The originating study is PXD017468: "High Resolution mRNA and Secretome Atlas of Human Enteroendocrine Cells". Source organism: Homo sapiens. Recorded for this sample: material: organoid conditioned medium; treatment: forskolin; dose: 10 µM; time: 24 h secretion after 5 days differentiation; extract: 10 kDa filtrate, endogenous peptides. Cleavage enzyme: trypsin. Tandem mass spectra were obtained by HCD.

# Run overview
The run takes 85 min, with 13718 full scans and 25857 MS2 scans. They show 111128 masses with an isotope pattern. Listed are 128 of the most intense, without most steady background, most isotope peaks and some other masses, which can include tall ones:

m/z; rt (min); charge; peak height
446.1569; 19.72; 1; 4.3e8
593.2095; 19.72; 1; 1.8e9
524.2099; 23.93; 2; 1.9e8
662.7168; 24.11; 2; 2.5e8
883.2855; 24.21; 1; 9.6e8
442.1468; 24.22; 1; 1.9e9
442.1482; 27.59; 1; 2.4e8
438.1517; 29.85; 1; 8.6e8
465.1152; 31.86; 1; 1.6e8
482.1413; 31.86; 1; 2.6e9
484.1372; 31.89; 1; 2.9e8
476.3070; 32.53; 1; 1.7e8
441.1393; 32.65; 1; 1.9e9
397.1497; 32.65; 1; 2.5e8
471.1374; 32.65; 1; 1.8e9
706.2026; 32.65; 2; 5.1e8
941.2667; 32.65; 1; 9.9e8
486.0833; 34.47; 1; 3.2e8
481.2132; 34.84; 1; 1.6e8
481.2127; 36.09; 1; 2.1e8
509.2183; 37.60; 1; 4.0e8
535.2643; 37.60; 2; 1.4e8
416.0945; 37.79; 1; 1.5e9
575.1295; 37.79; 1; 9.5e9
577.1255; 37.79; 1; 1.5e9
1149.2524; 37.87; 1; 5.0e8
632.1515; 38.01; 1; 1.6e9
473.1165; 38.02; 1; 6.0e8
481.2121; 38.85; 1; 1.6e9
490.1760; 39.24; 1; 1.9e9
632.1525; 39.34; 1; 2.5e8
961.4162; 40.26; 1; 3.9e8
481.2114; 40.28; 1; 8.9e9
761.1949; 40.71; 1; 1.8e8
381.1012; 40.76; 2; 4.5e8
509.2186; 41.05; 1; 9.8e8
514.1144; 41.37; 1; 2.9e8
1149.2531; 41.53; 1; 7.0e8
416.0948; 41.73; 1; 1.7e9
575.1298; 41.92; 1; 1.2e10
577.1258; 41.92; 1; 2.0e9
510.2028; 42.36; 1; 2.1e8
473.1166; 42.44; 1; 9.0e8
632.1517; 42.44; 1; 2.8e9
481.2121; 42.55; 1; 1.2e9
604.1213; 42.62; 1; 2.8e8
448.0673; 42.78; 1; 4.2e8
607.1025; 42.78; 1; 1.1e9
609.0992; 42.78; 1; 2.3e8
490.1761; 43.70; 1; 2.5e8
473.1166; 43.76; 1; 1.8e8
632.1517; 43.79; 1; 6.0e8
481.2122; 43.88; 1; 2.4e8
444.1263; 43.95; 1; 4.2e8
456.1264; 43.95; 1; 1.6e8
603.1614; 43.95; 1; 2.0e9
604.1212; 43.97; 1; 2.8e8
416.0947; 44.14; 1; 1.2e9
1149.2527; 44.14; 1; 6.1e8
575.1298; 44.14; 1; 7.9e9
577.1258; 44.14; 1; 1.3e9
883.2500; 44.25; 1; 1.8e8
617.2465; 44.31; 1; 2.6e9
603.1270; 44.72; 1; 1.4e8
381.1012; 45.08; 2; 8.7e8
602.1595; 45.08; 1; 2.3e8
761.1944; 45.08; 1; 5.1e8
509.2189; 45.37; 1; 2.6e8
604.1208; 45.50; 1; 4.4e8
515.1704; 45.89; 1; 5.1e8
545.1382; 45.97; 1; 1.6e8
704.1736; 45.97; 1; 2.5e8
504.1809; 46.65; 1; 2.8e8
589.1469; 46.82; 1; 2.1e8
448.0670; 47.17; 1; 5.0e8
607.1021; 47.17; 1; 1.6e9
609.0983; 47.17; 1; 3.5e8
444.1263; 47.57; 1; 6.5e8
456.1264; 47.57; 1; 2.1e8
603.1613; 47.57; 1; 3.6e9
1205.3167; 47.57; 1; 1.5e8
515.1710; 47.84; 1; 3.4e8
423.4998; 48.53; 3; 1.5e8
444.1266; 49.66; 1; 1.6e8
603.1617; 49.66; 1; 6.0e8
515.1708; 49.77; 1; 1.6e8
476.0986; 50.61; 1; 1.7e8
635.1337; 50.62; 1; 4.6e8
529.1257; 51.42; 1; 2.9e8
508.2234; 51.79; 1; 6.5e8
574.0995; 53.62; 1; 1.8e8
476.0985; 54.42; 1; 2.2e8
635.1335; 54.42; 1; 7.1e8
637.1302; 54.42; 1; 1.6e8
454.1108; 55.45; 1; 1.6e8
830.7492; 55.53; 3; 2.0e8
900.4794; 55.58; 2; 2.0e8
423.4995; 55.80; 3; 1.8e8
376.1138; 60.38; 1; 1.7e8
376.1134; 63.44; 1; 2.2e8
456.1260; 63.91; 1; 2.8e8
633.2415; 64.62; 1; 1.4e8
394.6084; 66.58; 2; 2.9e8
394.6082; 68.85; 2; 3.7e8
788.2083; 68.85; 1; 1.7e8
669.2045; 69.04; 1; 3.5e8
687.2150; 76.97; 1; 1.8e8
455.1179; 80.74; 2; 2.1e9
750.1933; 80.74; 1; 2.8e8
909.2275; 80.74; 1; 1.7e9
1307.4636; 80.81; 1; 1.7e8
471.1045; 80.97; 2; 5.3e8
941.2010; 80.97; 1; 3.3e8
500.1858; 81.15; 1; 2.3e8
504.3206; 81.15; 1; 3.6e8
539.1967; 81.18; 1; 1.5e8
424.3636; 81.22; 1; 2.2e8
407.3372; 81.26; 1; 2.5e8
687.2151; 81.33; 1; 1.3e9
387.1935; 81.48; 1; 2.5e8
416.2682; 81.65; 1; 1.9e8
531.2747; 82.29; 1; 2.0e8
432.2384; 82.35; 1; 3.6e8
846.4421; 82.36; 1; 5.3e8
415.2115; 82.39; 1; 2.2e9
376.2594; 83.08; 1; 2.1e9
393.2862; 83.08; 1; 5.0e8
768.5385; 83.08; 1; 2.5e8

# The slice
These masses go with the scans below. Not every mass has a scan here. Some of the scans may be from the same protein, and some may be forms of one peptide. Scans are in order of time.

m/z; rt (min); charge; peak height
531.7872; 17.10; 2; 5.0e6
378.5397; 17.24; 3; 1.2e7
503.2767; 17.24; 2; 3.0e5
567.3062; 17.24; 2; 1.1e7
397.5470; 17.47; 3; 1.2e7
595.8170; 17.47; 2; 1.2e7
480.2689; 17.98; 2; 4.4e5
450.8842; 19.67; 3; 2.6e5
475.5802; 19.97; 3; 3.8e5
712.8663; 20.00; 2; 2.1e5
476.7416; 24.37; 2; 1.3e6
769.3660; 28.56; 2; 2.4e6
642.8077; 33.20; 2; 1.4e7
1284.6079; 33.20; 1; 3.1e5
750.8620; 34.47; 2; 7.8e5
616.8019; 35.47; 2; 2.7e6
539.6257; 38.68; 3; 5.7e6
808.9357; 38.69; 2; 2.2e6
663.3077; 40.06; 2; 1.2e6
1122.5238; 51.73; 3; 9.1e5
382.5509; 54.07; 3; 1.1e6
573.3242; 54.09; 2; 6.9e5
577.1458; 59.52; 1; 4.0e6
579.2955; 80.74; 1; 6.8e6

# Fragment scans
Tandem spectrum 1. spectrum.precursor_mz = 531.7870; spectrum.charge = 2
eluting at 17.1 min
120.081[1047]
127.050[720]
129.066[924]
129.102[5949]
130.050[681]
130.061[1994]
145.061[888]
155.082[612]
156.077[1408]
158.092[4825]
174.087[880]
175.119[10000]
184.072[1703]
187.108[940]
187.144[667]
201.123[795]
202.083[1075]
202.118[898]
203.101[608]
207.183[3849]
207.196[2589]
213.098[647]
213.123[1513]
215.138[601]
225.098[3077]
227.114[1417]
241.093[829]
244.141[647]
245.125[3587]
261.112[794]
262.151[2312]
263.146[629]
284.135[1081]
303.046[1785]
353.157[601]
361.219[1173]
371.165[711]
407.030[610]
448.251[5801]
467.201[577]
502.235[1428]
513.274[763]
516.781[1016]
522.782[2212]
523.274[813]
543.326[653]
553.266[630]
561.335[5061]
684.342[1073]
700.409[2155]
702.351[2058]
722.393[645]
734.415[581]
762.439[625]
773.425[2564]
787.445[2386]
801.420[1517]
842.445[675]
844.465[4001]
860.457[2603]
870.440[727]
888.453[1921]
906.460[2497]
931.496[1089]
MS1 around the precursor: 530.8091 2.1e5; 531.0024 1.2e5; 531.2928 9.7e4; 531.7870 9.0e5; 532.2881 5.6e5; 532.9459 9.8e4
Identified fragments: {"y1 +R": 175.119, "y2 +S": 262.151, "y3 +V": 361.219, "y4 +S": 448.251, "y5 +I": 561.335, "b3 +GGS": 202.083, "b6 +GSR": 502.235, "b8 +IS": 702.351, "b9 +V": 801.420, "b10 +S": 888.453, "y1-NH3": 158.092, "y2-H2O": 244.141, "y2-NH3": 245.125, "y5-H2O": 543.326, "y6-NH3": 700.409, "y7-NH3": 787.445, "y8-NH3": 844.465, "y9-NH3": 931.496, "b3-H2O": 184.072, "b4-H2O": 241.093, "b8-H2O": 684.342, "b10-H2O": 870.440, "a3": 174.087, "a9": 773.425, "a10": 860.457, "precursor-H2O++": 522.782, "precursor-NH3++": 523.274, "internal GS-H2O": 127.050, "internal GS": 145.061, "internal SV": 187.108, "internal IS": 201.123}
Potential peptides:
#1 GGSGSRISVSR, probability 0.99

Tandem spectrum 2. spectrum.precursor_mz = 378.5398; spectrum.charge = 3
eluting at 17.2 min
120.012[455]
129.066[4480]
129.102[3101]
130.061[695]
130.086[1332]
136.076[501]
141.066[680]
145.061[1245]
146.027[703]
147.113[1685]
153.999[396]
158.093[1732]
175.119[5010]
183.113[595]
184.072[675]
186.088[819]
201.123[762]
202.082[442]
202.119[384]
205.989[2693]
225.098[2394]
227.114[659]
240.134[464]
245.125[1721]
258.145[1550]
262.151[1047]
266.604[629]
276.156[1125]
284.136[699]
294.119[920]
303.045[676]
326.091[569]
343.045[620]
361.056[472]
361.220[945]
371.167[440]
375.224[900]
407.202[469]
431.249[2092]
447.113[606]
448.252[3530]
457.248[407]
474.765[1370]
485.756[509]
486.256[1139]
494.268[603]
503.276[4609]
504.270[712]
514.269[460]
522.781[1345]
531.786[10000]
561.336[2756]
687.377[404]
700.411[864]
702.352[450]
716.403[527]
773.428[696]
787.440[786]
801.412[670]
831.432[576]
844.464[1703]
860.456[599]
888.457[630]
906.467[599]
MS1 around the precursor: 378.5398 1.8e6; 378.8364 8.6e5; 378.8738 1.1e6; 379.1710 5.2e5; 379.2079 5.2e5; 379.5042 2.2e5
Compared with scan 1, the neutral mass is about 71.04 Da heavier. The peaks in common include that scan's y1, y2, y3, y4 and y5.
Identified fragments: {"y1 +R": 175.119, "y2 +S": 262.151, "y3 +V": 361.220, "y4 +S": 448.252, "y5 +I": 561.336, "y8++ +GSR": 431.249, "y9++ +S": 474.765, "y10++ +G": 503.276, "y11++ +G": 531.786, "b2 +AG": 129.066, "b3 +G": 186.088, "y2-NH3": 245.125, "y6-NH3": 700.411, "y7-NH3": 787.440, "y8-NH3": 844.464, "y10-H2O++": 494.268, "y11-H2O++": 522.781, "a3": 158.093, "internal GS": 145.061, "internal IS-H2O": 183.113, "internal GGS-H2O": 184.072, "internal IS": 201.123, "internal GGS": 202.082}
Potential peptides:
#1 AGGSGSRISVSR, probability 0.99

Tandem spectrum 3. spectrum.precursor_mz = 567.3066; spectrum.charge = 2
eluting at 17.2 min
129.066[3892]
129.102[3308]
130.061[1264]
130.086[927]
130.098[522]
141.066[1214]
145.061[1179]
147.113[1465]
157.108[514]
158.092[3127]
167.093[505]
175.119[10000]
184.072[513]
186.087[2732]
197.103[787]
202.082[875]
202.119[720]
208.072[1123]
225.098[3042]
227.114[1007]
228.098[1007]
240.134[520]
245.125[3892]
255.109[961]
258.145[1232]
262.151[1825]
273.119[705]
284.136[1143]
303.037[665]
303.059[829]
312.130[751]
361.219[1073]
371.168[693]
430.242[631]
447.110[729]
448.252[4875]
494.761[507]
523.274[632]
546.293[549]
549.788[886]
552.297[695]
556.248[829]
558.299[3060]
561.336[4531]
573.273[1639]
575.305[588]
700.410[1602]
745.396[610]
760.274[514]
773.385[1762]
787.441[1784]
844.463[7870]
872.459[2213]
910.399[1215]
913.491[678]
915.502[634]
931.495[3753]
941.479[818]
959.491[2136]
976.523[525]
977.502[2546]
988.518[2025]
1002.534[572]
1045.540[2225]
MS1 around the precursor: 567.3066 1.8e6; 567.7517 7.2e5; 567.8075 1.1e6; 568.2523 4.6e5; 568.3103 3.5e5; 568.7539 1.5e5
Same neutral mass as scan 2, at another charge and at about the same time. Shared peaks include that scan's b2, b3, y1, y2, y3, y4 and y5.
Identified fragments: {"y1 +R": 175.119, "y2 +S": 262.151, "y3 +V": 361.219, "y4 +S": 448.252, "y5 +I": 561.336, "b2 +AG": 129.066, "b3 +G": 186.087, "b4 +S": 273.119, "b7 +GSR": 573.273, "b9 +IS": 773.385, "b10 +V": 872.459, "b11 +S": 959.491, "y1-H2O": 157.108, "y2-NH3": 245.125, "y4-H2O": 430.242, "y6-NH3": 700.410, "y7-NH3": 787.441, "y8-NH3": 844.463, "y9-NH3": 931.495, "y10-NH3": 988.518, "y10-NH3++": 494.761, "y11-NH3": 1045.540, "y11-NH3++": 523.274, "b4-H2O": 255.109, "b5-H2O": 312.130, "b7-NH3": 556.248, "b11-H2O": 941.479, "a3": 158.092, "a9": 745.396, "precursor-H2O++": 558.299, "internal GS": 145.061, "internal GGS-H2O": 184.072, "internal GGS": 202.082}
Potential peptides:
#1 AGGSGSRISVSR, probability 0.99

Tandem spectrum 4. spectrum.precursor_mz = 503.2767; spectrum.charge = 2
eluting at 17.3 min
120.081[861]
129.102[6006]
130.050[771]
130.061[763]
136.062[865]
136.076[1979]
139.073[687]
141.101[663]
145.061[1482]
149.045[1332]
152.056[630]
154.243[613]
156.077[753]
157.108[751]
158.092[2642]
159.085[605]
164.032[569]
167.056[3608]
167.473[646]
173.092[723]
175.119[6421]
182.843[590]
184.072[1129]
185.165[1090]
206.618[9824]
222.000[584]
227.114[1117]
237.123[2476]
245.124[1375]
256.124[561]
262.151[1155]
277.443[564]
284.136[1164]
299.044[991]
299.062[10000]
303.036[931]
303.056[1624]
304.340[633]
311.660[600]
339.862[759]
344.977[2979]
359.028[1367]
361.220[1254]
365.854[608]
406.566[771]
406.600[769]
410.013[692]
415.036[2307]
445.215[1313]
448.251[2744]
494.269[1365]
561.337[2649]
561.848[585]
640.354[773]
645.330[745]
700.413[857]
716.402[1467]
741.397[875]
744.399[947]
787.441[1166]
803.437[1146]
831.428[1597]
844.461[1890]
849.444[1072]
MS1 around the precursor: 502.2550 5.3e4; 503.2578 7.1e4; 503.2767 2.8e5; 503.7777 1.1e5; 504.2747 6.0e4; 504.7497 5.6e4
Relative to scan 1, this peptide measures about 57.02 Da lighter. Recurring here: that scan's y1, y2, y3, y4 and y5. Moved by the same mass: that scan's b3 to 145.061 (b2 here), b6 to 445.215 (b5 here), b8 to 645.330 (b7 here), b9 to 744.399 (b8 here), b10 to 831.428 (b9 here).
Identified fragments: {"y1 +R": 175.119, "y2 +S": 262.151, "y3 +V": 361.220, "y4 +S": 448.251, "y5 +I": 561.337, "b2 +GS": 145.061, "b5 +GSR": 445.215, "b7 +IS": 645.330, "b8 +V": 744.399, "b9 +S": 831.428, "y1-H2O": 157.108, "y1-NH3": 158.092, "y2-NH3": 245.124, "y6-NH3": 700.413, "y7-NH3": 787.441, "y8-NH3": 844.461, "b3-H2O": 184.072, "a8": 716.402, "a9": 803.437, "precursor-H2O++": 494.269}
Potential peptides:
#1 GSGSRISVSR, probability 0.99

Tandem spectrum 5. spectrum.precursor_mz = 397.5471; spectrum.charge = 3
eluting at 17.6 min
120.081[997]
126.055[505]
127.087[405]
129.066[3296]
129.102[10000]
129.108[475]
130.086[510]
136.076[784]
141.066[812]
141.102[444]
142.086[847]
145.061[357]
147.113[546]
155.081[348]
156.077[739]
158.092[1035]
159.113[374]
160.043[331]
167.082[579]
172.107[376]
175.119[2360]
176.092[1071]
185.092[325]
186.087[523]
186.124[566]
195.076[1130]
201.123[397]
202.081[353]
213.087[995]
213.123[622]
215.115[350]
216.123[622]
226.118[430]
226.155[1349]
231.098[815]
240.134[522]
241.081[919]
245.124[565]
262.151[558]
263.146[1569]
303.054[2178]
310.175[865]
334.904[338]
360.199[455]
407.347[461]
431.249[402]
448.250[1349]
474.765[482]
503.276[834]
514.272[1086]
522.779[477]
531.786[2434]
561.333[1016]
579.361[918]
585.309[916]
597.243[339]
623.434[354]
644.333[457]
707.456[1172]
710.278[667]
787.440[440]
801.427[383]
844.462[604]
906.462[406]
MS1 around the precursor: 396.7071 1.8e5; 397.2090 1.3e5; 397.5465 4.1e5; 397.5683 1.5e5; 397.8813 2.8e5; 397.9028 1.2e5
Relative to scan 3, the neutral mass is about 57.02 Da heavier. The peaks in common include that scan's y1, y2, y4 and y5. Moved by the same mass: scan 3's b2 to 186.087 (b3 here).
Identified fragments: {"y1 +R": 175.119, "y2 +S": 262.151, "y4 +SV": 448.250, "y5 +I": 561.333, "y8++ +GSR": 431.249, "y9++ +S": 474.765, "y10++ +G": 503.276, "y11++ +G": 531.786, "b2 +GA": 129.066, "b3 +G": 186.087, "y2-NH3": 245.124, "y3-H2O++": 172.107, "y7-NH3": 787.440, "y8-NH3": 844.462, "y11-H2O++": 522.779, "a3": 158.092, "internal GGS": 202.081}
Potential peptides:
#1 GAGGSGSRISVSR, probability 0.99

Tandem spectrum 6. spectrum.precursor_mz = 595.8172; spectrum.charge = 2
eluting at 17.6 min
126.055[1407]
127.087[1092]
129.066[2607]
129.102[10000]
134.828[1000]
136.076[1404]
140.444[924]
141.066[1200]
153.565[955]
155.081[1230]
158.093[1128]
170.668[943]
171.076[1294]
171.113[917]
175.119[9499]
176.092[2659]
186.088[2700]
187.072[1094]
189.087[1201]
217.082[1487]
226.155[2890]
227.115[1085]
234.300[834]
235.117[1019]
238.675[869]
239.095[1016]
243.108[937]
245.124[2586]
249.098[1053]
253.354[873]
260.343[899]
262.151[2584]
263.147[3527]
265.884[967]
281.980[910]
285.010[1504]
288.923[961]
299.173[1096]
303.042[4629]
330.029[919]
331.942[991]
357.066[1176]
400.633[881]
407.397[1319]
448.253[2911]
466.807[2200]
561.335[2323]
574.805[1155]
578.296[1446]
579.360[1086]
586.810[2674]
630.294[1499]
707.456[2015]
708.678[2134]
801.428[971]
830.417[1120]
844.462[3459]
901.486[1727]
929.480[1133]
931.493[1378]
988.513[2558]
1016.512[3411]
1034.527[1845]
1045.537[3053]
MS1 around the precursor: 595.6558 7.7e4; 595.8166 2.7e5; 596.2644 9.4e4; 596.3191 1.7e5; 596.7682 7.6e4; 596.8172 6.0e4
The same neutral mass as scan 5, in a different charge state and at about the same time. The peaks in common include that scan's b2, b3, y1, y2, y4 and y5.
Identified fragments: {"y1 +R": 175.119, "y2 +S": 262.151, "y4 +SV": 448.253, "y5 +I": 561.335, "b2 +GA": 129.066, "b3 +G": 186.088, "b4 +G": 243.108, "b8": 630.294, "b10 +IS": 830.417, "b11 +V": 929.480, "b12 +S": 1016.512, "y2-NH3": 245.124, "y8-NH3": 844.462, "y9-NH3": 931.493, "y10-NH3": 988.513, "y11-NH3": 1045.537, "a3": 158.093, "a11": 901.486, "precursor-H2O++": 586.810}
Potential peptides:
#1 GAGGSGSRISVSR, probability 0.99

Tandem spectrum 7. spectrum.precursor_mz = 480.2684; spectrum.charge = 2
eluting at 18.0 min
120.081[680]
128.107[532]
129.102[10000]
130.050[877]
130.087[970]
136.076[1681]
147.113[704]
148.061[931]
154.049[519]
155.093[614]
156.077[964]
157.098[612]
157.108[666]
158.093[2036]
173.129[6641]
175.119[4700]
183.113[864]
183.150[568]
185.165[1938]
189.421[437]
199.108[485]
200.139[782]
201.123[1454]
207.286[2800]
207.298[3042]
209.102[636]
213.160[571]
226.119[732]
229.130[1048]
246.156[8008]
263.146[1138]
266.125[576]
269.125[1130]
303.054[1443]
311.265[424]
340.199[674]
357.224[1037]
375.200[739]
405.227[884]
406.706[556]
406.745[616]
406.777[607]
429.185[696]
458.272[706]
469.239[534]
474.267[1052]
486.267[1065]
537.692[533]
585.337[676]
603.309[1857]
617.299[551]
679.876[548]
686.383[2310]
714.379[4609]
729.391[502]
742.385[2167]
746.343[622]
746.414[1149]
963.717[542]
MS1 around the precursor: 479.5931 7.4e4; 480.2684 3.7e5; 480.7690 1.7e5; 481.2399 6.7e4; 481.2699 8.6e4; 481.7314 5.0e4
Identified fragments: {"y1 +R": 175.119, "y2 +A": 246.156, "y3 +E": 375.200, "y4 +V": 474.267, "y5 +E": 603.309, "b2 +SL": 201.123, "b3 +R": 357.224, "b4 +E": 486.267, "b5 +V": 585.337, "b6 +E": 714.379, "y1-H2O": 157.108, "y1-NH3": 158.093, "y2-NH3": 229.130, "y6-NH3": 742.385, "b2-H2O": 183.113, "b3-NH3": 340.199, "b4-NH3": 469.239, "a2": 173.129, "a4": 458.272, "a6": 686.383}
Potential peptides:
#1 SLREVEAR, probability 0.99

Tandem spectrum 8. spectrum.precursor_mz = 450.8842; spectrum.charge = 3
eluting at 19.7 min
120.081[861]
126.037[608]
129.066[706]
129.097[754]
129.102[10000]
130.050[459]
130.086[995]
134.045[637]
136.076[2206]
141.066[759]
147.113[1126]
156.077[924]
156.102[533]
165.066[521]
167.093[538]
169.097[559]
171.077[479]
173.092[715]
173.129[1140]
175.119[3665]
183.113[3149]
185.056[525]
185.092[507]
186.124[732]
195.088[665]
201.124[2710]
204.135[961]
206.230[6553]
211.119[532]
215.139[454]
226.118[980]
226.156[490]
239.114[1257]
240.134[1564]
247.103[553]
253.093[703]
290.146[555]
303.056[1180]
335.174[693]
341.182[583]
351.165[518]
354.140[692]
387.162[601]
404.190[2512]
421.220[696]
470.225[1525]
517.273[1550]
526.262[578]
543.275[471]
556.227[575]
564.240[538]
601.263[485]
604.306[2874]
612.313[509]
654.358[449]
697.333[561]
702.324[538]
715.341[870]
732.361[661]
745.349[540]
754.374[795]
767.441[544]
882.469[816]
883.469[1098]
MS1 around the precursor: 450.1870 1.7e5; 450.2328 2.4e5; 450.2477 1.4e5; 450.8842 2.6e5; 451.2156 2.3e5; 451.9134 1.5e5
Identified fragments: {"y1 +R": 175.119, "y2 +D": 290.146, "y3 +N": 404.190, "y4 +L": 517.273, "y5 +S": 604.306, "y6 +Q": 732.361, "y3-NH3": 387.162, "y6-NH3": 715.341, "b2-H2O": 240.134, "b3-H2O++": 185.092, "b4-H2O": 470.225, "b5-H2O": 601.263}
Potential peptides:
#1 EKETMQSLNDR, probability 0.99

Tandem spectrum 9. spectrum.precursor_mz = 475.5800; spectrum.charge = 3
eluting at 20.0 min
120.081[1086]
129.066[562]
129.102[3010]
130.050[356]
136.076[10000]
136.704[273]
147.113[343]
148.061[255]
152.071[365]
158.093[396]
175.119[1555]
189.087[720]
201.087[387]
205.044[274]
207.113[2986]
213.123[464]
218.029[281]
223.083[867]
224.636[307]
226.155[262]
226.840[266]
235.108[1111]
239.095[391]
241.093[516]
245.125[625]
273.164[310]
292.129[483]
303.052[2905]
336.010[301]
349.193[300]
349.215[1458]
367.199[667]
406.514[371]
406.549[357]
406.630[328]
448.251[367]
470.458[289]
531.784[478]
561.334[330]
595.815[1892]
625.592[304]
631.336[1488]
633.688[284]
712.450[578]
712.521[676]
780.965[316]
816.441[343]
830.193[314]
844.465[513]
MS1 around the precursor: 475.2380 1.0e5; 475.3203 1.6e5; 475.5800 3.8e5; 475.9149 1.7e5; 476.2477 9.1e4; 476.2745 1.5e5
Relative to scan 6, this peptide measures about 234.10 Da heavier. Recurring here: scan 6's y1, y4 and y5.
Identified fragments: {"y1 +R": 175.119, "y4 +SVS": 448.251, "y5 +I": 561.334, "y11++": 531.784, "y13++ +GA": 595.815, "y14++ +A": 631.336, "b2 +YA": 235.108, "b3 +G": 292.129, "y1-NH3": 158.093, "y2-NH3": 245.125, "y8-NH3": 844.465, "a2": 207.113, "internal AG": 129.066, "imm Y": 136.076}
Potential peptides:
#1 YAGAGGSGSRISVSR, probability 0.99

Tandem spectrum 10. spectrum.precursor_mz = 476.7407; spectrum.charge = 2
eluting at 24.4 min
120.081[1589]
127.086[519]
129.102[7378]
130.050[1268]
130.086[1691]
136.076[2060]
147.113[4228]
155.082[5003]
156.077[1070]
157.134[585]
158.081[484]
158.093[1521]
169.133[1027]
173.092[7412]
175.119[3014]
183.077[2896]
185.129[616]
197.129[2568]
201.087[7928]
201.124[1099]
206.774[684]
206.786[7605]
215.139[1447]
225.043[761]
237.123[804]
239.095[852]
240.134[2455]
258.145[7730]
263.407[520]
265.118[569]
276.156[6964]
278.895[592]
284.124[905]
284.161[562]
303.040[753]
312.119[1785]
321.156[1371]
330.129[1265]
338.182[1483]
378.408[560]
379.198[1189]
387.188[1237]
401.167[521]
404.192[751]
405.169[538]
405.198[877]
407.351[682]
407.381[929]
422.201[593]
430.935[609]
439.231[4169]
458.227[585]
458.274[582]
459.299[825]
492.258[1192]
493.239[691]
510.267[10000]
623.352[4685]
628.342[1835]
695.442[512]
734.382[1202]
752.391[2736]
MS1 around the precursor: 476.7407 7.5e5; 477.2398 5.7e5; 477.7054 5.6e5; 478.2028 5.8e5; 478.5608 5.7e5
Identified fragments: {"y1 +R": 175.119, "y2 +Y": 338.182, "y3 +T": 439.231, "y4 +A": 510.267, "y5 +I": 623.352, "y6 +E": 752.391, "b2 +EA": 201.087, "b3 +E": 330.129, "y1-NH3": 158.093, "y2-NH3": 321.156, "y3-NH3": 422.201, "y4-H2O": 492.258, "y4-NH3": 493.239, "y6-H2O": 734.382, "b2-H2O": 183.077, "b3-H2O": 312.119, "a2": 173.092, "internal IA-CO": 157.134, "internal IA": 185.129, "internal TY-CO": 237.123, "internal TY": 265.118, "imm Y": 136.076}
Potential peptides:
#1 EAEIATYR, probability 0.99

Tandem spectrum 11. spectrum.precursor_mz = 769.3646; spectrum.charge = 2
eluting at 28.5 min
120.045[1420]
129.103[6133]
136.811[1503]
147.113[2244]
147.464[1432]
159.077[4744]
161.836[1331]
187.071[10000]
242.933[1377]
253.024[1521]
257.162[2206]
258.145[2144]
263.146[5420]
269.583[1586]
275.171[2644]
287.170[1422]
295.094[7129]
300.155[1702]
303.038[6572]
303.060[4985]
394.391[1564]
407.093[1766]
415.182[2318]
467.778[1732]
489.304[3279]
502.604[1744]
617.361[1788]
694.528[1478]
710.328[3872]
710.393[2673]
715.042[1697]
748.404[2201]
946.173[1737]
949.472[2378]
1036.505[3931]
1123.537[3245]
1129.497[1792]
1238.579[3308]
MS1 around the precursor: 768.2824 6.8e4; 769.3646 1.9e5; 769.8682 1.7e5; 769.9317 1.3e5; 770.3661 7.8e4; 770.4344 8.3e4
Identified fragments: {"y1 +K": 147.113, "y2 +Q": 275.171, "y4 +TI": 489.304, "y5 +Q": 617.361, "y6 +M": 748.404, "y8 +NS": 949.472, "y9 +S": 1036.505, "y10 +S": 1123.537, "y11 +D": 1238.579, "b2 +DA": 187.071, "b3 +L": 300.155, "b4 +D": 415.182, "y1-H2O": 129.103, "y2-H2O": 257.162, "y2-NH3": 258.145, "a2": 159.077}
Potential peptides:
#1 DALDSSNSMQTIQK, probability 0.99

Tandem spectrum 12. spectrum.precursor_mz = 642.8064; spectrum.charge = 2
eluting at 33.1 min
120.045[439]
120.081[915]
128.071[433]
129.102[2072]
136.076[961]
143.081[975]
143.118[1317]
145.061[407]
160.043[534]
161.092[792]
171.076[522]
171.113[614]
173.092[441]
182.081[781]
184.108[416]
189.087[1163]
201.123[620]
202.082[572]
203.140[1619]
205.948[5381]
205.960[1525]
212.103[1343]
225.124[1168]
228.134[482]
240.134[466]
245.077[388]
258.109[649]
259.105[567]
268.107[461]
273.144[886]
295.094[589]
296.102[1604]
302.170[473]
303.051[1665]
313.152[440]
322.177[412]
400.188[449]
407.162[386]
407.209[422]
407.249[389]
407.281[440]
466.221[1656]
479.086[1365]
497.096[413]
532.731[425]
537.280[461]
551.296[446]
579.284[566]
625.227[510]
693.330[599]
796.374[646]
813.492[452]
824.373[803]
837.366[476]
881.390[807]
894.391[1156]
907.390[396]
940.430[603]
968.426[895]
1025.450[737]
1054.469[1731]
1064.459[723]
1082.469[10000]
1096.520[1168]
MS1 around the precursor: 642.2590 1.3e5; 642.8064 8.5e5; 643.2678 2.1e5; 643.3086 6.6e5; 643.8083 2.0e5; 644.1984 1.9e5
Identified fragments: {"y2 +LA": 203.140, "y12": 1096.520, "b2 +ST": 189.087, "b5 +SFR": 579.284, "b7 +GG": 693.330, "b8 +M": 824.373, "b9 +G": 881.390, "b10 +S": 968.426, "b11 +G": 1025.450, "b12 +G": 1082.469, "b2-H2O": 171.076, "b3-H2O": 258.109, "b12-H2O": 1064.459, "b12-H2O++": 532.731, "a2": 161.092, "a5": 551.296, "a8": 796.374, "a10": 940.430, "a12": 1054.469, "internal GSG": 202.082, "internal GGL": 228.134, "internal GSGG": 259.105, "imm F": 120.081}
Potential peptides:
#1 STSFRGGMGSGGLA, probability 0.99

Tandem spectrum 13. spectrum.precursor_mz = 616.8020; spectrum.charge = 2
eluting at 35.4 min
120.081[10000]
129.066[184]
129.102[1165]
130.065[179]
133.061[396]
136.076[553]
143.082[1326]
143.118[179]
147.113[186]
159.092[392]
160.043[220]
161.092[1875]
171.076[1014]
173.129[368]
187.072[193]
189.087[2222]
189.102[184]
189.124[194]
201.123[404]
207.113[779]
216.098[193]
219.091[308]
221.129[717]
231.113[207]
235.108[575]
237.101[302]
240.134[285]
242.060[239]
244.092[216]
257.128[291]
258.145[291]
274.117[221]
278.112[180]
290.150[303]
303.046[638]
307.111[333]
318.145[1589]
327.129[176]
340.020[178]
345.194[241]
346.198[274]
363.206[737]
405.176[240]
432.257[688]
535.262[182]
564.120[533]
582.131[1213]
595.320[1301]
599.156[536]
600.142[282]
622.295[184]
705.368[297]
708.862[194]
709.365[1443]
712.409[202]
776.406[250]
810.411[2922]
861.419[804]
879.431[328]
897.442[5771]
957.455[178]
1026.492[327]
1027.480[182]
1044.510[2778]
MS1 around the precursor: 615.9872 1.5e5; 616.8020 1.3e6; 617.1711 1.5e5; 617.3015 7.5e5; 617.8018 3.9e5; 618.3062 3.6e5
Identified fragments: {"y2 +LG": 189.124, "y4 +RS": 432.257, "y5 +Y": 595.320, "y6 +N": 709.365, "y7 +T": 810.411, "y8 +S": 897.442, "y9 +F": 1044.510, "b2 +ST": 189.087, "y3-H2O": 258.145, "y8-H2O": 879.431, "y9-H2O": 1026.492, "y9-NH3": 1027.480, "b2-H2O": 171.076, "b3-H2O": 318.145, "b4-H2O": 405.176, "a2": 161.092, "internal SL-CO": 173.129, "internal SL": 201.123, "internal FS-CO": 207.113, "internal TN": 216.098, "internal FS": 235.108, "internal NY": 278.112, "internal TNYR": 535.262, "imm F": 120.081, "imm Y": 136.076}
Potential peptides:
#1 STFSTNYRSLG, probability 0.99

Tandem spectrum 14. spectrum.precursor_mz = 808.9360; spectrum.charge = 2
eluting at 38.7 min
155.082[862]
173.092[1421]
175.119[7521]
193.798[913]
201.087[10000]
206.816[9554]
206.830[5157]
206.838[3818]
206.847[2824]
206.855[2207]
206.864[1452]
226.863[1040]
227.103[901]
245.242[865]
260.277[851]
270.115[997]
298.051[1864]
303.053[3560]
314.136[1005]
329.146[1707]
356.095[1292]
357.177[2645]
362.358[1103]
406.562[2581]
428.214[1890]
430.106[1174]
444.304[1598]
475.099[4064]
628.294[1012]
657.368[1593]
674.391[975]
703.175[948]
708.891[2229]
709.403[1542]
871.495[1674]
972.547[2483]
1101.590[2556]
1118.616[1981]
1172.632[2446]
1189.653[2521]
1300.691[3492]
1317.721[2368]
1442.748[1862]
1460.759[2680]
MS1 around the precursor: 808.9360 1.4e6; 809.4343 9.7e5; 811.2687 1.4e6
Identified fragments: {"y1 +R": 175.119, "y3 +LR": 444.304, "y5 +TE": 674.391, "y9": 1118.616, "y10 +A": 1189.653, "y12 +GA": 1317.721, "y13++ +V": 708.891, "b2 +AE": 201.087, "b4 +VG": 357.177, "b5 +A": 428.214, "b7 +AE": 628.294, "b14": 1442.748, "y5-NH3": 657.368, "y7-NH3": 871.495, "y8-NH3": 972.547, "y9-NH3": 1101.590, "y10-NH3": 1172.632, "y12-NH3": 1300.691, "a2": 173.092, "internal GAAE": 329.146}
Potential peptides:
#1 AEVGAAETTLTELRR, probability 0.99

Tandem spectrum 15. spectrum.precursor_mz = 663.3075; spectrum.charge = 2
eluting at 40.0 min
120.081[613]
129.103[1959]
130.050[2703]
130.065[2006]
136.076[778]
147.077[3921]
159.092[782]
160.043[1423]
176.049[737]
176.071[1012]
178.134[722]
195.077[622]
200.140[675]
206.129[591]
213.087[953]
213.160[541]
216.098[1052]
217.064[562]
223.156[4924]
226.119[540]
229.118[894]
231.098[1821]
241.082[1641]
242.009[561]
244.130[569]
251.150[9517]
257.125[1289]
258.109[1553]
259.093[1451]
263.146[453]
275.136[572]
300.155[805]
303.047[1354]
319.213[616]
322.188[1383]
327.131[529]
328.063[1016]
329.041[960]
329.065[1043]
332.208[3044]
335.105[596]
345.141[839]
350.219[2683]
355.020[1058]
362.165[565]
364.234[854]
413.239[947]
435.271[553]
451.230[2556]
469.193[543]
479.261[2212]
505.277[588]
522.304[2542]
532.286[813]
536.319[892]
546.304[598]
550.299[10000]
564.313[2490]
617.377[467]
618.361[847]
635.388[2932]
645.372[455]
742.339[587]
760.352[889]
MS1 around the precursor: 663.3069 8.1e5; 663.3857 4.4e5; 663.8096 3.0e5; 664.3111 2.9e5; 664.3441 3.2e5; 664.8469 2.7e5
Identified fragments: {"y1 +Q": 147.077, "y2 +Q": 275.136, "y3 +S": 362.165, "b2 +EE": 259.093, "y1-NH3": 130.050, "y2-H2O": 257.125, "y2-NH3": 258.109, "y3-NH3": 345.141, "b2-H2O": 241.082, "b4-H2O": 469.193, "b6-H2O": 760.352, "a2": 231.098, "imm Y": 136.076, "imm W": 159.092}
Potential peptides:
#1 EELDKYWSQQ, probability 0.70
#2 other, probability 0.30

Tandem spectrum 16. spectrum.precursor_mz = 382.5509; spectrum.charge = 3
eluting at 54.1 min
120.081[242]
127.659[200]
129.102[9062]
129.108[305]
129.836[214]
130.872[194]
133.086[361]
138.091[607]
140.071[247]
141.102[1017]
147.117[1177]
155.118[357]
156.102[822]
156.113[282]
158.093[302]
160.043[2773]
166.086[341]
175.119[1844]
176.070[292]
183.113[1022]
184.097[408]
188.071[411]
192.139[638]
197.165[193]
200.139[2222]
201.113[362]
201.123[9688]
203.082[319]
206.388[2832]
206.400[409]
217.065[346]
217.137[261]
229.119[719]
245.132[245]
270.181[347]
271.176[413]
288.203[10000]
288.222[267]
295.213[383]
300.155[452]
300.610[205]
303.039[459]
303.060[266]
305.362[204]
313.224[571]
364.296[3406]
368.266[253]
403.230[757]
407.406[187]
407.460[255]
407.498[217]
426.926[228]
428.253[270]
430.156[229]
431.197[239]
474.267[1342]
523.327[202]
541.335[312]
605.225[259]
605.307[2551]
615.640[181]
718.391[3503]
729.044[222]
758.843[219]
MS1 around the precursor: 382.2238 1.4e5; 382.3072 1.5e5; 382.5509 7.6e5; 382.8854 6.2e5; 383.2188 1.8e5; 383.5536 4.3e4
Identified fragments: {"y1 +R": 175.119, "y2 +I": 288.203, "y3 +D": 403.230, "y4 +A": 474.267, "y5 +M": 605.307, "y6 +I": 718.391, "b2 +DL": 229.119, "b3 +A": 300.155, "b4 +K": 428.253, "b5 +I": 541.335, "y1-NH3": 158.093, "y2-NH3": 271.176, "b5-H2O": 523.327, "a2": 201.123, "internal AK": 200.139, "internal IM-CO": 217.137, "internal IM": 245.132, "internal LAK": 313.224, "internal IMAD": 431.197}
Potential peptides:
#1 DLAKIMADIR, probability 0.99

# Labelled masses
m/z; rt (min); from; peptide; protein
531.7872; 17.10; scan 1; GGSGSRISVSR; KRT18 (or a close relative)
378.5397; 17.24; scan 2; AGGSGSRISVSR; KRT18 (or a close relative)
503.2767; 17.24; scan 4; GSGSRISVSR; KRT18 (or a close relative)
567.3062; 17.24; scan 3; AGGSGSRISVSR; KRT18 (or a close relative)
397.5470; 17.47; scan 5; GAGGSGSRISVSR; KRT18 (or a close relative)
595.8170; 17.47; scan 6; GAGGSGSRISVSR; KRT18 (or a close relative)
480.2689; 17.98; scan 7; SLREVEAR; KRT18 (or a close relative)
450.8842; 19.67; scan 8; EKETMQSLNDR; KRT18 (or a close relative)
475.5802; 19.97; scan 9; YAGAGGSGSRISVSR; KRT18 (or a close relative)
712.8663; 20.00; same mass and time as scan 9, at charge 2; YAGAGGSGSRISVSR; KRT18 (or a close relative)
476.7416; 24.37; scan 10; EAEIATYR; KRT18 (or a close relative)
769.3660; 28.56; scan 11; DALDSSNSMQTIQK; KRT18 (or a close relative)
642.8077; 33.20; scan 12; STSFRGGMGSGGLA; KRT18 (or a close relative)
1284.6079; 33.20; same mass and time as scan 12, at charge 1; STSFRGGMGSGGLA; KRT18 (or a close relative)
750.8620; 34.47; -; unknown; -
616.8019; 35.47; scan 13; STFSTNYRSLG; KRT18 (or a close relative)
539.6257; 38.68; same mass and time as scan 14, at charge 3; AEVGAAETTLTELRR; KRT18 (or a close relative)
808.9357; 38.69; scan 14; AEVGAAETTLTELRR; KRT18 (or a close relative)
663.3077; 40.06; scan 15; EELDKYWSQQ (uncertain); KRT18 (or a close relative), if the peptide is right
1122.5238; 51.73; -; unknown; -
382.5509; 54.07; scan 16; DLAKIMADIR; KRT18 (or a close relative)
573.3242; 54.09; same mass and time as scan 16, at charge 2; DLAKIMADIR; KRT18 (or a close relative)
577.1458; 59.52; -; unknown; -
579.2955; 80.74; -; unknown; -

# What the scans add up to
- Scans 1, 2, 3, 4, 5, 6, 7, 8, 9, 10, 11, 12, 13, 14 and 16: 13 peptides of Keratin, type I cytoskeletal 18 (KRT18, P05783). These scans cover residues 7-17, 36-64, 80-90, 244-253, 287-301, 323-330, 374-381 and 394-407 of its 430 residues. 1 of the peptides could also come from a close relative. Scan 15 may belong here too.